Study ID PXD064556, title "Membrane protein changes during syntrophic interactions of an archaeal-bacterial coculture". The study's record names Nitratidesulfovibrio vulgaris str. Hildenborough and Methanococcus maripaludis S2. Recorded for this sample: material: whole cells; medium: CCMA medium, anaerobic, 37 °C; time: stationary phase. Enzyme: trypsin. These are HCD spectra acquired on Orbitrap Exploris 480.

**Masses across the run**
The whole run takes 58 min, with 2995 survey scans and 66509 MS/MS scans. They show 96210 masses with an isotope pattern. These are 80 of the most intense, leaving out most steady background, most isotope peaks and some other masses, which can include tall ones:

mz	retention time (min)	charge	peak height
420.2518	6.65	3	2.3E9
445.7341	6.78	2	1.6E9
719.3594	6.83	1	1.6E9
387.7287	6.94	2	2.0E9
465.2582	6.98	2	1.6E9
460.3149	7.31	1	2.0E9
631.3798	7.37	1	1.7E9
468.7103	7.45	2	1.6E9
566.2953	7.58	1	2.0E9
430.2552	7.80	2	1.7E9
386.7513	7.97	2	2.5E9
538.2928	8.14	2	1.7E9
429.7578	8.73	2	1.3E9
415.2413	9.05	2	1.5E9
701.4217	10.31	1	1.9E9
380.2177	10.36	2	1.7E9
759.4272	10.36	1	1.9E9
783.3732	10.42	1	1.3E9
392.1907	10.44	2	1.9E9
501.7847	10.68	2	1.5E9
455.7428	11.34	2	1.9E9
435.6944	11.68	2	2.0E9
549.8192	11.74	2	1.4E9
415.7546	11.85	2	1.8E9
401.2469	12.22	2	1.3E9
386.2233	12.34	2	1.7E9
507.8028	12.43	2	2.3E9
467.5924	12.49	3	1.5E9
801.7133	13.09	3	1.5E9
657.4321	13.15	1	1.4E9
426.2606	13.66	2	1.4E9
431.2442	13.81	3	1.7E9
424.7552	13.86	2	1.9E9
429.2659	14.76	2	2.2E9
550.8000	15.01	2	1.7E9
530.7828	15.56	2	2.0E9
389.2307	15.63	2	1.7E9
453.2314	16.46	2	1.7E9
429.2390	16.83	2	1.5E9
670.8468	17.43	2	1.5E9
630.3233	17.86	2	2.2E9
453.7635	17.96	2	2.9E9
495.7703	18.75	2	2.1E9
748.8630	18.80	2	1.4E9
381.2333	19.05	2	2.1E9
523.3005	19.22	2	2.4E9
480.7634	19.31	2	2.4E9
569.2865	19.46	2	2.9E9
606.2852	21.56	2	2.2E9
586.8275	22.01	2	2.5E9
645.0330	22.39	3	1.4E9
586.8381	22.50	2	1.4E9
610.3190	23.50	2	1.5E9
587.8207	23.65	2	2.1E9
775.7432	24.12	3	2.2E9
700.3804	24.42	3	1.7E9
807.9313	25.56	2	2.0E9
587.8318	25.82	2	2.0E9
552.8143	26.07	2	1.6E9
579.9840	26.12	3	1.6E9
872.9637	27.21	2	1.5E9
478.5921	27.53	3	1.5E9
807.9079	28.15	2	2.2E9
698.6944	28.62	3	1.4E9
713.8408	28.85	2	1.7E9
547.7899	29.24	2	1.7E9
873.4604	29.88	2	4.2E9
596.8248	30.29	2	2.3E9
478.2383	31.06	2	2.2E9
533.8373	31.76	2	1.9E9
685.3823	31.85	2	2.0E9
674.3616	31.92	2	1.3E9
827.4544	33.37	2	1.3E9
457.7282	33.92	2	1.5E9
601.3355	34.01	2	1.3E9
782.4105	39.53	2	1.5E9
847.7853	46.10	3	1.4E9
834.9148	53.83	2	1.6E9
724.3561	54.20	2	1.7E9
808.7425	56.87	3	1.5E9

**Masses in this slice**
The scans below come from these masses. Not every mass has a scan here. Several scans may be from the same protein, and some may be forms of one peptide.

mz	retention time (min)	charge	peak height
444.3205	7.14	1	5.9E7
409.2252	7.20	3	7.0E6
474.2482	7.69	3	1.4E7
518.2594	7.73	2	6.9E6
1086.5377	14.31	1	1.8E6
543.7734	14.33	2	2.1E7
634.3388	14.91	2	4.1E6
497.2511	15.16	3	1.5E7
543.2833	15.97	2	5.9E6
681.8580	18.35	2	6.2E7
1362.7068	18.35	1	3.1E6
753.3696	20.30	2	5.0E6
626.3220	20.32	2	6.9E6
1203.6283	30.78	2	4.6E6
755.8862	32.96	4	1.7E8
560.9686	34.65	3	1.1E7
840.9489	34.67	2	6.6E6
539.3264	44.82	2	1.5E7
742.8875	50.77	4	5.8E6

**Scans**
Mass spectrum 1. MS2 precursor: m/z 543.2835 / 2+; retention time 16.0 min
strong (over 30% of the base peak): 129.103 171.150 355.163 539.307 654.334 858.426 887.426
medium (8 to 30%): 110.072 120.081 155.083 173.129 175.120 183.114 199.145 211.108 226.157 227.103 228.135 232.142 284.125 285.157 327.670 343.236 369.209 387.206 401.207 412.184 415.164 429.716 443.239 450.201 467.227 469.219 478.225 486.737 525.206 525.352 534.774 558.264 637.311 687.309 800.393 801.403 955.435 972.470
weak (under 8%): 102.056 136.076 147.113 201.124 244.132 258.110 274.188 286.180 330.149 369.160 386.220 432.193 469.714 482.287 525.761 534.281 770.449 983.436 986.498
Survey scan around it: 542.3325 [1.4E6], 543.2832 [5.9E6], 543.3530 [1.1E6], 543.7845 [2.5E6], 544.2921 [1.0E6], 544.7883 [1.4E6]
Putative peptide: VVSLEDGPGGR
Reliability: confident
Matched peaks: 102.06 is imm. E, 171.15 is a2, 175.12 is y1, 199.15 is b2, 232.14 is y2, 286.18 is b3, 386.22 is y4, 443.24 is y5, 534.28 is p-H2O^2, 534.77 is p-NH3^2, 558.26 is y6, 687.31 is y7, 800.39 is y8, 887.43 is y9, 986.50 is y10

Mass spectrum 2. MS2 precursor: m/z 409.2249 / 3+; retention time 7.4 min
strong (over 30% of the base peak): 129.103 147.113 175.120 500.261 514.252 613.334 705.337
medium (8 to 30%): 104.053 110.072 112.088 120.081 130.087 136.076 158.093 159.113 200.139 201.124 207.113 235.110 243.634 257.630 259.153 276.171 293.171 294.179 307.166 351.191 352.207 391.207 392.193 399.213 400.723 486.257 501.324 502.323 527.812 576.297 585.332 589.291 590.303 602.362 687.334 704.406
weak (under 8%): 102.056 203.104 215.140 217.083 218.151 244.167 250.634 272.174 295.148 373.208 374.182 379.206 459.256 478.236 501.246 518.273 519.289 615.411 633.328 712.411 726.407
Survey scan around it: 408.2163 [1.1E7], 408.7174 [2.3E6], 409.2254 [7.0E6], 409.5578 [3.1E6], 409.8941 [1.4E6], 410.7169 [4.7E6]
Putative peptide: RHGYVLTSHR
Reliability: confident
Matched peaks: 110.07 is imm. H, 112.09 is imm. R-NH3, 136.08 is imm. Y, 158.09 is y1-NH3, 175.12 is y1, 250.63 is y4^2, 257.63 is b4^2, 295.15 is y2-NH3, 307.17 is b5^2, 351.19 is b3, 399.21 is y3, 486.26 is a4, 500.26 is y4, 514.25 is b4, 613.33 is p^2, 712.41 is y6, 726.41 is b6

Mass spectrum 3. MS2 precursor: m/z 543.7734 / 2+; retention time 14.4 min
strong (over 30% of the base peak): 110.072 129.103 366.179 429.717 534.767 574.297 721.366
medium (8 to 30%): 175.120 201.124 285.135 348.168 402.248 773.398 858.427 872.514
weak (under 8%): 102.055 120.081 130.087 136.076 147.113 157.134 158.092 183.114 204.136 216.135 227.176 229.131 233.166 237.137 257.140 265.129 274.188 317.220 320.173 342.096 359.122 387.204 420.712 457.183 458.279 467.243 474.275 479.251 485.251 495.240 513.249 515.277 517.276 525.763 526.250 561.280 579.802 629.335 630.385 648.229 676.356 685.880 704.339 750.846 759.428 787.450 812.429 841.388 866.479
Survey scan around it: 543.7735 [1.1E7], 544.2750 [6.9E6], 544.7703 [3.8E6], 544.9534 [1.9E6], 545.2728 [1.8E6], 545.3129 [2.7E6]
Putative peptide: EVHFGDGVAR
Reliability: confident
Matched peaks: 102.06 is a1, 110.07 is imm. H, 120.08 is imm. F, 158.09 is y1-NH3, 175.12 is y1, 201.12 is a2, 229.13 is y2-NH3, 237.14 is int(VH), 257.14 is int(HF-CO), 285.14 is int(HF), 348.17 is b3-H2O, 366.18 is b3, 402.25 is y4, 420.71 is y8-H2O^2, 429.72 is y8^2, 457.18 is int(HFGD), 479.25 is y9^2, 485.25 is a4, 495.24 is b4-H2O, 513.25 is b4, 517.28 is y5, 534.77 is p-H2O^2, 574.30 is y6, 704.34 is y7-NH3, 721.37 is y7, 841.39 is b8, 858.43 is y8

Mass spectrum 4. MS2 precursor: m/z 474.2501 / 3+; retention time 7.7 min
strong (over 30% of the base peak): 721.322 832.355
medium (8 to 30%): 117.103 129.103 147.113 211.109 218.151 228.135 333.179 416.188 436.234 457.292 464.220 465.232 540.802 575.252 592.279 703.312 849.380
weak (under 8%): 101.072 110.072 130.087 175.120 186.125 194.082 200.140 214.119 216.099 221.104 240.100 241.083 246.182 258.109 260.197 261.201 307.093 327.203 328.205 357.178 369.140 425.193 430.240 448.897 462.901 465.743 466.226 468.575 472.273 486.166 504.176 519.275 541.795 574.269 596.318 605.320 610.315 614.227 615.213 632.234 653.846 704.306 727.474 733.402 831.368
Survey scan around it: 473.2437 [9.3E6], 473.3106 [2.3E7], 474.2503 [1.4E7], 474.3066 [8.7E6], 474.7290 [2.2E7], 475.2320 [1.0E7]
Putative peptide: NPEHGQRPSLTGK
Reliability: probable
Matched peaks: 101.07 is imm. Q, 110.07 is imm. H, 129.10 is y1-H2O, 130.09 is y1-NH3, 147.11 is y1, 186.13 is y2-H2O, 436.23 is y12^3, 468.58 is p-NH3^3, 472.27 is y9^2, 540.80 is y10^2, 596.32 is y11-H2O^2, 605.32 is y11^2, 653.85 is y12^2
Likely interfering peptide: VQEQMDAK, charge 2, m/z 474.73; its peaks: 218.15 is y2, 228.14 is b2, 333.18 is y3, 357.18 is b3, 464.22 is y4, 592.28 is y5, 721.32 is y6, 849.38 is y7

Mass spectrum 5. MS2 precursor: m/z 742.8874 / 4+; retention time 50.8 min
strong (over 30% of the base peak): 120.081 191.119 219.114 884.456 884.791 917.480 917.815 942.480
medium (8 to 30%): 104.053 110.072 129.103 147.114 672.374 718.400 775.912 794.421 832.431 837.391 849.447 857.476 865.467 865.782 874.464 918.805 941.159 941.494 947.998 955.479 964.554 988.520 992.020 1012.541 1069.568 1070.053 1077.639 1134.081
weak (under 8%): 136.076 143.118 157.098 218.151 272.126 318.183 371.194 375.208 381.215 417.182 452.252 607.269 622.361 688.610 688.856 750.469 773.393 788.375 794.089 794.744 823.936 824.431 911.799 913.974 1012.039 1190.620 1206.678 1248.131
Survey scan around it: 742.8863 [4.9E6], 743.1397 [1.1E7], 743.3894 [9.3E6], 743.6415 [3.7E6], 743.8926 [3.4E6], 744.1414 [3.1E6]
Putative peptide: no confident match

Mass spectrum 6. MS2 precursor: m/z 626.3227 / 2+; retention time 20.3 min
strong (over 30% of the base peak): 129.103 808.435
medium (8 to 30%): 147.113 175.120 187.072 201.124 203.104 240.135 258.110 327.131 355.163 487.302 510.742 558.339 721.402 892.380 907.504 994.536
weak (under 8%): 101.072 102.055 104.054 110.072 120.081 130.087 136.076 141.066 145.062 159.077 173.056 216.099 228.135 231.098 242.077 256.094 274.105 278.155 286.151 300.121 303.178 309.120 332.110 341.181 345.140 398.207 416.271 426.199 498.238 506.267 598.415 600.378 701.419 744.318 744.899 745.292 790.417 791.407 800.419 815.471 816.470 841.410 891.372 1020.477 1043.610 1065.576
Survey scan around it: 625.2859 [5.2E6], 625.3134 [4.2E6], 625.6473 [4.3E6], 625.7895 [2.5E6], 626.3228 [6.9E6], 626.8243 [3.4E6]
Putative peptide: ADASVSYAALQR
Reliability: confident
Matched peaks: 101.07 is imm. Q, 136.08 is imm. Y, 159.08 is a2, 175.12 is y1, 187.07 is b2, 256.09 is int(DAS-H2O), 258.11 is b3, 274.11 is int(DAS), 286.15 is y2-NH3, 303.18 is y2, 327.13 is b4-H2O, 345.14 is b4, 426.20 is b5-H2O, 487.30 is y4, 558.34 is y5, 721.40 is y6, 790.42 is y7-H2O, 791.41 is y7-NH3, 808.44 is y7, 907.50 is y8, 994.54 is y9, 1065.58 is y10

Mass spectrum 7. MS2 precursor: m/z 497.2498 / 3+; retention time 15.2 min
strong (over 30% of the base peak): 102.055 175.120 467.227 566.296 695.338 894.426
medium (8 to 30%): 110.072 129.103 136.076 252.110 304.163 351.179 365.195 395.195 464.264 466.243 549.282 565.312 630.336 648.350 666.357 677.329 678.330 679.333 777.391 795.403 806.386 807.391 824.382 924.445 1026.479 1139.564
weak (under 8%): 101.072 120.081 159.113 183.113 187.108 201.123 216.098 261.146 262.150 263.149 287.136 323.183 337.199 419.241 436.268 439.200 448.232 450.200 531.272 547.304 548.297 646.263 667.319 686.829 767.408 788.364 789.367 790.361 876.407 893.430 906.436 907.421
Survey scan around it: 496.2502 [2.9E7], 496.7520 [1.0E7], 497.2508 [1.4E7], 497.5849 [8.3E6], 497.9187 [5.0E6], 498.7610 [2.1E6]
Putative peptide: VGGHLTTEEVYER
Reliability: confident
Matched peaks: 102.06 is imm. E, 110.07 is imm. H, 129.10 is a2, 136.08 is imm. Y, 175.12 is y1, 252.11 is int(GGH), 287.14 is y2-NH3, 304.16 is y2, 323.18 is a4, 351.18 is b4, 365.20 is int(GGHL), 436.27 is a5, 450.20 is y3-NH3, 464.26 is b5, 467.23 is y3, 547.30 is b6-H2O, 565.31 is b6, 566.30 is y4, 648.35 is b7-H2O, 666.36 is b7, 667.32 is y11^2, 677.33 is y5-H2O, 686.83 is y12-H2O^2, 695.34 is y5, 767.41 is a8, 777.39 is b8-H2O, 795.40 is b8, 824.38 is y6, 906.44 is b9-H2O, 907.42 is y7-H2O, 924.45 is b9, 1026.48 is y8, 1139.56 is y9

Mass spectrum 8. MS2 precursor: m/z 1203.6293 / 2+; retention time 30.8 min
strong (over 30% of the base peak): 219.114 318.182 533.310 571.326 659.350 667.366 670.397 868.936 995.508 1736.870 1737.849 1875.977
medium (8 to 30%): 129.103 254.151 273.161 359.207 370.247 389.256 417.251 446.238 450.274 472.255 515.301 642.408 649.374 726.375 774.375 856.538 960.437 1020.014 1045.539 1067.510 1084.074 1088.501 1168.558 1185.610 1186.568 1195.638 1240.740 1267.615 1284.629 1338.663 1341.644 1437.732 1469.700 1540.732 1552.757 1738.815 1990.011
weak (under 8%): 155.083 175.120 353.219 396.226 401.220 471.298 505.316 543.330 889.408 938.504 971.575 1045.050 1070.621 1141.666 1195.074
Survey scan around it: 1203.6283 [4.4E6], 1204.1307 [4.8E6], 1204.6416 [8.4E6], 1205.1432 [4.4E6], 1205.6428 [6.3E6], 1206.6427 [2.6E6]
Putative peptide: FAVVPGVPVAQGPVQADDGGVSPSR
Reliability: confident
Matched peaks: 155.08 is int(PG), 175.12 is y1, 219.11 is b2, 254.15 is int(VPG), 318.18 is b3, 353.22 is int(VVPG), 359.21 is y3, 389.26 is a4, 396.23 is int(PVAQ), 417.25 is b4, 446.24 is y4, 450.27 is int(PGVPV), 543.33 is a6, 571.33 is b6, 659.35 is y7, 670.40 is b7, 774.38 is y8, 868.94 is y18^2, 889.41 is y9, 960.44 is y10, 995.51 is y21^2, 1045.05 is y22^2, 1088.50 is y11, 1267.62 is y13-NH3, 1284.63 is y13, 1341.64 is y14, 1469.70 is y15, 1540.73 is y16, 1736.87 is y18, 1990.01 is y21
Likely interfering peptide: AGIKYPLIDVAVTPMGNGAGHAVR, charge 2, m/z 1204.16; its peaks: 370.25 is b4, 533.31 is b5, 667.37 is y7, 856.54 is b8, 1141.67 is b11, 1240.74 is b12

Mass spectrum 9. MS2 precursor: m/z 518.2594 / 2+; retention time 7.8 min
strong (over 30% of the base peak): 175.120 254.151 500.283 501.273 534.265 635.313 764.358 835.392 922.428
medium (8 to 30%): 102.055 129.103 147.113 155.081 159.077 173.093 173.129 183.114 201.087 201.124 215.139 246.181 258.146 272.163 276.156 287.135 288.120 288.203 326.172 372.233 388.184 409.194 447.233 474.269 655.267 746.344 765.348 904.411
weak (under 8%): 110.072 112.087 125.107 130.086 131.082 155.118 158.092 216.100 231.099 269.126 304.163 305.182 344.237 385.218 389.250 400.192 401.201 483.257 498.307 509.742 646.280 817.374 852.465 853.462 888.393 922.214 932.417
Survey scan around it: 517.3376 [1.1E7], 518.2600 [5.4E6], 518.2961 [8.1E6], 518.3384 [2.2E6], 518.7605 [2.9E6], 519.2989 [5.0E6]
Putative peptide: LSAETSANSR
Reliability: confident
Matched peaks: 102.06 is imm. E, 112.09 is imm. R-NH3, 131.08 is int(SA-CO), 158.09 is y1-NH3, 159.08 is int(SA), 173.09 is int(AE-CO), 173.13 is a2, 175.12 is y1, 183.11 is b2-H2O, 201.09 is int(AE), 201.12 is b2, 231.10 is int(ET), 254.15 is b3-H2O, 272.16 is b3, 288.12 is int(SAE), 401.20 is b4, 409.19 is y8-H2O^2, 447.23 is y4, 509.74 is p-NH3^2, 534.27 is y5, 635.31 is y6, 746.34 is y7-H2O, 764.36 is y7, 817.37 is y8-H2O, 835.39 is y8, 904.41 is y9-H2O, 922.43 is y9

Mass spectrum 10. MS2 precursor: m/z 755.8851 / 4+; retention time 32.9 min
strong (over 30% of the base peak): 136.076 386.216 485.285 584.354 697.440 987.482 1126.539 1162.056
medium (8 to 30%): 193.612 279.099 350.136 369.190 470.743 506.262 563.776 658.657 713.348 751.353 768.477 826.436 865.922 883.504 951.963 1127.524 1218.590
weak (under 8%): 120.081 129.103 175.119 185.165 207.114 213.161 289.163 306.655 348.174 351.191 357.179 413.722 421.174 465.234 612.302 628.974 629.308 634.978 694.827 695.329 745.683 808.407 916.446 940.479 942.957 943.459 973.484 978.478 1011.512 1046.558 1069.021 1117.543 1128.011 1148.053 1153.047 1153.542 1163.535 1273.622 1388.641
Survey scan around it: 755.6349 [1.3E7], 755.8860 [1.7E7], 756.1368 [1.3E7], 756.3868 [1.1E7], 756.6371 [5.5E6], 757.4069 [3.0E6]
Putative peptide: RGHNFTLNADFDKVDTAAYDALVVPGGR selected as M+1
Reliability: probable
Matched peaks: 120.08 is imm. F, 136.08 is imm. Y, 175.12 is y1, 185.17 is int(LV-CO), 193.61 is y4^2, 213.16 is int(LV), 279.10 is int(YD), 289.16 is y3, 306.66 is b5^2, 348.17 is b6-H2O^2, 350.14 is int(AYD), 351.19 is b3, 357.18 is b6^2, 369.19 is y4-NH3, 386.22 is y4, 413.72 is b7^2, 421.17 is int(AAYD), 465.23 is b4, 470.74 is b8^2, 485.29 is y5, 506.26 is b9^2, 563.78 is b10^2, 584.35 is y6, 612.30 is b5, 634.98 is b17^3, 658.66 is b18^3, 694.83 is b12^2, 695.33 is b12^2 iso1, 697.44 is y7, 713.35 is b6, 751.35 is b20^3, 768.48 is y8, 808.41 is b14^2, 826.44 is b7, 865.92 is b15^2, 883.50 is y9, 916.45 is b16^2, 940.48 is b8, 942.96 is b17-H2O^2, 943.46 is b17-H2O^2 iso1, 951.96 is b17^2, 978.48 is b18-H2O^2, 987.48 is b18^2, 1011.51 is b9, 1046.56 is y10, 1069.02 is b19^2, 1126.54 is b10, 1153.05 is b21-H2O^2, 1153.54 is b21-NH3^2, 1162.06 is b21^2, 1218.59 is b22^2, 1273.62 is b11, 1388.64 is b12

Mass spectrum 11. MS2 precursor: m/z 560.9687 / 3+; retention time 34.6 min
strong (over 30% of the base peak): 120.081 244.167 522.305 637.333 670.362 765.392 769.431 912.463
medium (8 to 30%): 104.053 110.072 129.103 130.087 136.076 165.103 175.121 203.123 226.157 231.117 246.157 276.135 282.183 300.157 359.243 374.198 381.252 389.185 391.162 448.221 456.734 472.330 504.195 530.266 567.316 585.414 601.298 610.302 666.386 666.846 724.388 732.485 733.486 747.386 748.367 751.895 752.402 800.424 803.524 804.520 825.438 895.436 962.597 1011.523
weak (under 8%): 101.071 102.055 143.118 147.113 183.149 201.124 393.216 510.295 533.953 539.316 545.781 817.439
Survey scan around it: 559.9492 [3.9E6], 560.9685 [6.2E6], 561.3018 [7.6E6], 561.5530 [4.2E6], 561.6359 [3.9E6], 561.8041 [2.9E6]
Putative peptide: MKEPIAVFQDYIAR
Reliability: confident
Matched peaks: 101.07 is imm. Q, 102.06 is imm. E, 104.05 is imm. M, 120.08 is imm. F, 136.08 is imm. Y, 175.12 is y1, 246.16 is y2, 276.14 is int(FQ), 282.18 is int(PIA), 359.24 is y3, 374.20 is y6-H2O^2, 381.25 is int(PIAV), 389.19 is b3, 391.16 is int(FQD), 448.22 is y7-NH3^2, 456.73 is y7^2, 522.31 is y4, 637.33 is y5, 670.36 is b6, 747.39 is y6-H2O, 748.37 is y6-NH3, 752.40 is b7-NH3, 765.39 is y6, 769.43 is b7, 895.44 is y7-NH3, 912.46 is y7, 1011.52 is y8

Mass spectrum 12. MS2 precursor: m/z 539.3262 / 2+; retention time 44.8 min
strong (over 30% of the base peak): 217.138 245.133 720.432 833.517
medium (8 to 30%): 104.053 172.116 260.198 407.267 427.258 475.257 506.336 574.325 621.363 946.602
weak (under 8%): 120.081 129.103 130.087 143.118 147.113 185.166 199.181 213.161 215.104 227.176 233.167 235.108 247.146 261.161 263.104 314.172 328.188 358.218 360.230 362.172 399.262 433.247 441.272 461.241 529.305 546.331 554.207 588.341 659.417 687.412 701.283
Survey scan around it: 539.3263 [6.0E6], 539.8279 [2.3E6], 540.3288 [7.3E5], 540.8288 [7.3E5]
Putative peptide: MLIVDVFLK
Reliability: confident
Matched peaks: 104.05 is imm. M, 120.08 is imm. F, 129.10 is y1-H2O, 130.09 is y1-NH3, 147.11 is y1, 185.17 is int(IV-CO), 199.18 is int(LI-CO), 213.16 is int(IV), 215.10 is int(VD), 217.14 is a2, 227.18 is int(LI), 233.17 is int(FL-CO), 245.13 is b2, 247.15 is int(VF), 260.20 is y2, 261.16 is int(FL), 314.17 is int(VDV), 328.19 is int(IVD), 358.22 is b3, 360.23 is int(VFL), 362.17 is int(DVF), 407.27 is y3, 427.26 is int(IVDV), 441.27 is int(LIVD), 461.24 is int(VDVF), 475.26 is int(DVFL), 506.34 is y4, 621.36 is y5, 720.43 is y6, 833.52 is y7, 946.60 is y8

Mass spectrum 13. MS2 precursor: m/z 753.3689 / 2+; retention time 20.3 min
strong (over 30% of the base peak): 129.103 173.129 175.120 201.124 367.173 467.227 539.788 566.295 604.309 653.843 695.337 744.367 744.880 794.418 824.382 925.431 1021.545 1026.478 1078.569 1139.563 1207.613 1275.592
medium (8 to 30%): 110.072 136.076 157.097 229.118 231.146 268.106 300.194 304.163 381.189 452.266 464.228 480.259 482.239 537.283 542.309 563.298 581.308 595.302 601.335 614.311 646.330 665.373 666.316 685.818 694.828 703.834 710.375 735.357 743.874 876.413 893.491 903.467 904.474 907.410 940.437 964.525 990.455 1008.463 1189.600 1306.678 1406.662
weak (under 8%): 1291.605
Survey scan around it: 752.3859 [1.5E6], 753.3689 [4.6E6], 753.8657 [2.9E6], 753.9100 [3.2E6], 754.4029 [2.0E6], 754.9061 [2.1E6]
Against scan 7, the neutral mass is about 16.00 Da heavier. Recurring here: scan 7's y1, y2, y3, y4, y5, y6, y8 and y9. Shifted by that mass: that scan's b4 to 367.17, b5 to 480.26, b6 to 581.31, b9 to 940.44.
Putative peptide: VGGH(+15.99)LTTEEVYER
Reliability: likely
Matched peaks: 110.07 is imm. H, 129.10 is a2, 136.08 is imm. Y, 157.10 is b2, 175.12 is y1, 201.12 is int(EV-CO), 229.12 is int(EV), 268.11 is int(GGH(+15.99)), 304.16 is y2, 367.17 is b4, 381.19 is int(GGH(+15.99)L), 452.27 is a5, 467.23 is y3, 480.26 is b5, 563.30 is b6-H2O, 566.30 is y4, 581.31 is b6, 666.32 is b12^2, 694.83 is y12-H2O^2, 695.34 is y5, 703.83 is y12^2, 744.37 is p-H2O^2, 824.38 is y6, 925.43 is y7, 940.44 is b9, 1008.46 is y8-H2O, 1026.48 is y8, 1139.56 is y9, 1275.59 is y10-NH3, 1406.66 is y12

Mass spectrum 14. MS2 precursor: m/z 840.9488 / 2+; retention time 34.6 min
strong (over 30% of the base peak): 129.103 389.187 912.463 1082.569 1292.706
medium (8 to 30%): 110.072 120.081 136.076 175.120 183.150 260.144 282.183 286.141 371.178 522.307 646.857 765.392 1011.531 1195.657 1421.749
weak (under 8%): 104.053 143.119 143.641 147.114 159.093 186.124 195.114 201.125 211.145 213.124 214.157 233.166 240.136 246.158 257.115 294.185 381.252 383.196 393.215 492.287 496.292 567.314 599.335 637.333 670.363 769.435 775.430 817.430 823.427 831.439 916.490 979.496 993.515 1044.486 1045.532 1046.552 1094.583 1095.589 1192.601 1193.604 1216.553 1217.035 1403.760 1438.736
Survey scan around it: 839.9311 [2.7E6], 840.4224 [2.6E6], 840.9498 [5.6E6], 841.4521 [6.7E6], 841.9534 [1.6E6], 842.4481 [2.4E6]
Same neutral mass as scan 11, in a different charge state and at about the same time. The peaks in common include scan 11's b7, y1, y2, y4, y5, y6, y7 and y8.
Putative peptide: MKEPIAVFQDYIAR
Reliability: confident
Matched peaks: 104.05 is imm. M, 120.08 is imm. F, 136.08 is imm. Y, 175.12 is y1, 183.15 is int(PI-CO), 211.15 is int(PI), 246.16 is y2, 260.14 is b2, 282.18 is int(PIA), 371.18 is b3-H2O, 381.25 is int(PIAV), 389.19 is b3, 522.31 is y4, 637.33 is y5, 646.86 is y11^2, 670.36 is b6, 765.39 is y6, 769.44 is b7, 775.43 is y13^2, 912.46 is y7, 993.52 is y8-H2O, 1011.53 is y8, 1082.57 is y9, 1195.66 is y10, 1292.71 is y11, 1421.75 is y12

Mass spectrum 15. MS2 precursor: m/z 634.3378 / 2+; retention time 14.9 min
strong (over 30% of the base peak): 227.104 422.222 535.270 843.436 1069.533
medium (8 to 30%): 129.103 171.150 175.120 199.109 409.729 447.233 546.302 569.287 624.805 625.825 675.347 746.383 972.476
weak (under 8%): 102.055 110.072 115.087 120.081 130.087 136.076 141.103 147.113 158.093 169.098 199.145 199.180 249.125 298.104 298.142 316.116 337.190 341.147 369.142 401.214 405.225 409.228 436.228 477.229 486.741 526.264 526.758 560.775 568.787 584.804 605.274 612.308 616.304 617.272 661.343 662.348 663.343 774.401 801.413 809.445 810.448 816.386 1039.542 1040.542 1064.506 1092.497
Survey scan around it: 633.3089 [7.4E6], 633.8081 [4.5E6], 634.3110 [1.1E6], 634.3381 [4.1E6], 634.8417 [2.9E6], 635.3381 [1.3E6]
Putative peptide: VVPEPAEVSQGR
Reliability: confident
Matched peaks: 102.06 is imm. E, 141.10 is int(PA-CO), 158.09 is y1-NH3, 169.10 is int(PA), 171.15 is a2, 175.12 is y1, 199.11 is int(PE-CO), 199.15 is b2, 227.10 is int(PE), 298.14 is int(EPA), 422.22 is y8^2, 447.23 is y4, 486.74 is y9^2, 526.26 is y10-H2O^2, 526.76 is y10-NH3^2, 535.27 is y10^2, 546.30 is y5, 584.80 is y11^2, 625.83 is p-NH3^2, 675.35 is y6, 746.38 is y7, 843.44 is y8, 972.48 is y9, 1069.53 is y10

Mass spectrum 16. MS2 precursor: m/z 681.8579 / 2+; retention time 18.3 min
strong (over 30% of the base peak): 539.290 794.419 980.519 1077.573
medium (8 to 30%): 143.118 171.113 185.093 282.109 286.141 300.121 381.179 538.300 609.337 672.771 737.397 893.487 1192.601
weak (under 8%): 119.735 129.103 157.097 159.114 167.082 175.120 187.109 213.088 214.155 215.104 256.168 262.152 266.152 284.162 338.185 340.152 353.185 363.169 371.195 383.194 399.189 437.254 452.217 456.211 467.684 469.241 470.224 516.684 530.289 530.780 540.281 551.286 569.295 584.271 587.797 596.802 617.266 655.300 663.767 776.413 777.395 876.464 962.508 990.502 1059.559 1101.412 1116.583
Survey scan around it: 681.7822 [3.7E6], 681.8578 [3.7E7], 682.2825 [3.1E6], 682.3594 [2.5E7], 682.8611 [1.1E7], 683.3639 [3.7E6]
Putative peptide: AVDPSVGQATVYR
Reliability: confident
Matched peaks: 129.10 is int(VG-CO), 143.12 is a2, 157.10 is int(VG), 159.11 is int(SV-CO), 167.08 is int(PS-H2O), 171.11 is b2, 175.12 is y1, 185.09 is int(PS), 187.11 is int(SV), 213.09 is int(DP), 215.10 is int(VD), 266.15 is int(PSV-H2O), 282.11 is int(DPS-H2O), 284.16 is int(PSV), 286.14 is b3, 300.12 is int(DPS), 338.19 is y2, 383.19 is b4, 399.19 is int(VDPS), 437.25 is y3, 452.22 is b5-H2O, 469.24 is int(PSVGQ), 470.22 is b5, 530.29 is y10-H2O^2, 530.78 is y10-NH3^2, 538.30 is y4, 539.29 is y10^2, 540.28 is int(PSVGQA), 551.29 is b6-H2O, 569.30 is b6, 587.80 is y11-H2O^2, 596.80 is y11^2, 609.34 is y5, 737.40 is y6, 776.41 is y7-H2O, 777.40 is y7-NH3, 794.42 is y7, 876.46 is y8-NH3, 893.49 is y8, 962.51 is y9-H2O, 980.52 is y9, 1059.56 is y10-H2O, 1077.57 is y10, 1192.60 is y11

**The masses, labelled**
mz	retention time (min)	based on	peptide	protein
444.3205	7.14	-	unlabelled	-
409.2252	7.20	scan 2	RHGYVLTSHR	Ferric uptake regulation protein (Q72DI7)
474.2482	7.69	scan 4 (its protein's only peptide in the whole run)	NPEHGQRPSLTGK	aroK (rests on one peptide)
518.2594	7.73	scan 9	LSAETSANSR	CusB-like barrel-sandwich hybrid domain-containing protein (Q728G7)
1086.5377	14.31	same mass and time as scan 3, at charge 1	EVHFGDGVAR	Ferric uptake regulation protein (Q72DI7)
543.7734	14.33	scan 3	EVHFGDGVAR	Ferric uptake regulation protein (Q72DI7)
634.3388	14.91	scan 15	VVPEPAEVSQGR	CusB-like barrel-sandwich hybrid domain-containing protein (Q728G7)
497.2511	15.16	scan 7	VGGHLTTEEVYER	Ferric uptake regulation protein (Q72DI7)
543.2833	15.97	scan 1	VVSLEDGPGGR	CusB-like barrel-sandwich hybrid domain-containing protein (Q728G7)
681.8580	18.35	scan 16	AVDPSVGQATVYR	Ferric uptake regulation protein (Q72DI7)
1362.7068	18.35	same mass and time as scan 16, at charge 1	AVDPSVGQATVYR	Ferric uptake regulation protein (Q72DI7)
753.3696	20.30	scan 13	VGGH(+15.99)LTTEEVYER (uncertain)	Ferric uptake regulation protein (Q72DI7), if the peptide is right
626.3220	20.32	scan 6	ADASVSYAALQR	CusB-like barrel-sandwich hybrid domain-containing protein (Q728G7)
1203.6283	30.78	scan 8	FAVVPGVPVAQGPVQADDGGVSPSR	CusB-like barrel-sandwich hybrid domain-containing protein (Q728G7)
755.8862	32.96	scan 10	RGHNFTLNADFDKVDTAAYDALVVPGGR selected as M+1	ThiJ/PfpI family protein (Q72DD4)
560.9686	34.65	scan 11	MKEPIAVFQDYIAR	Ferric uptake regulation protein (Q72DI7)
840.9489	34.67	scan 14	MKEPIAVFQDYIAR	Ferric uptake regulation protein (Q72DI7)
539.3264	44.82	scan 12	MLIVDVFLK	Ferric uptake regulation protein (Q72DI7)
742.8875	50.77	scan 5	unlabelled	-

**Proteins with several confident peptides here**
- Scans 1, 6, 8, 9 and 15: 5 peptides of CusB-like barrel-sandwich hybrid domain-containing protein (DVU_2636, Q728G7, Nitratidesulfovibrio vulgaris). These scans cover residues 134-145, 275-320 and 344-355 of its 389 residues.
- Scans 2, 3, 7, 11, 12, 14 and 16: 6 peptides of Ferric uptake regulation protein (DVU_0942, Q72DI7, Nitratidesulfovibrio vulgaris). These scans cover residues 1-14, 24-45, 48-60, 73-82 and 121-130 of its 144 residues. Scan 13 may belong here too.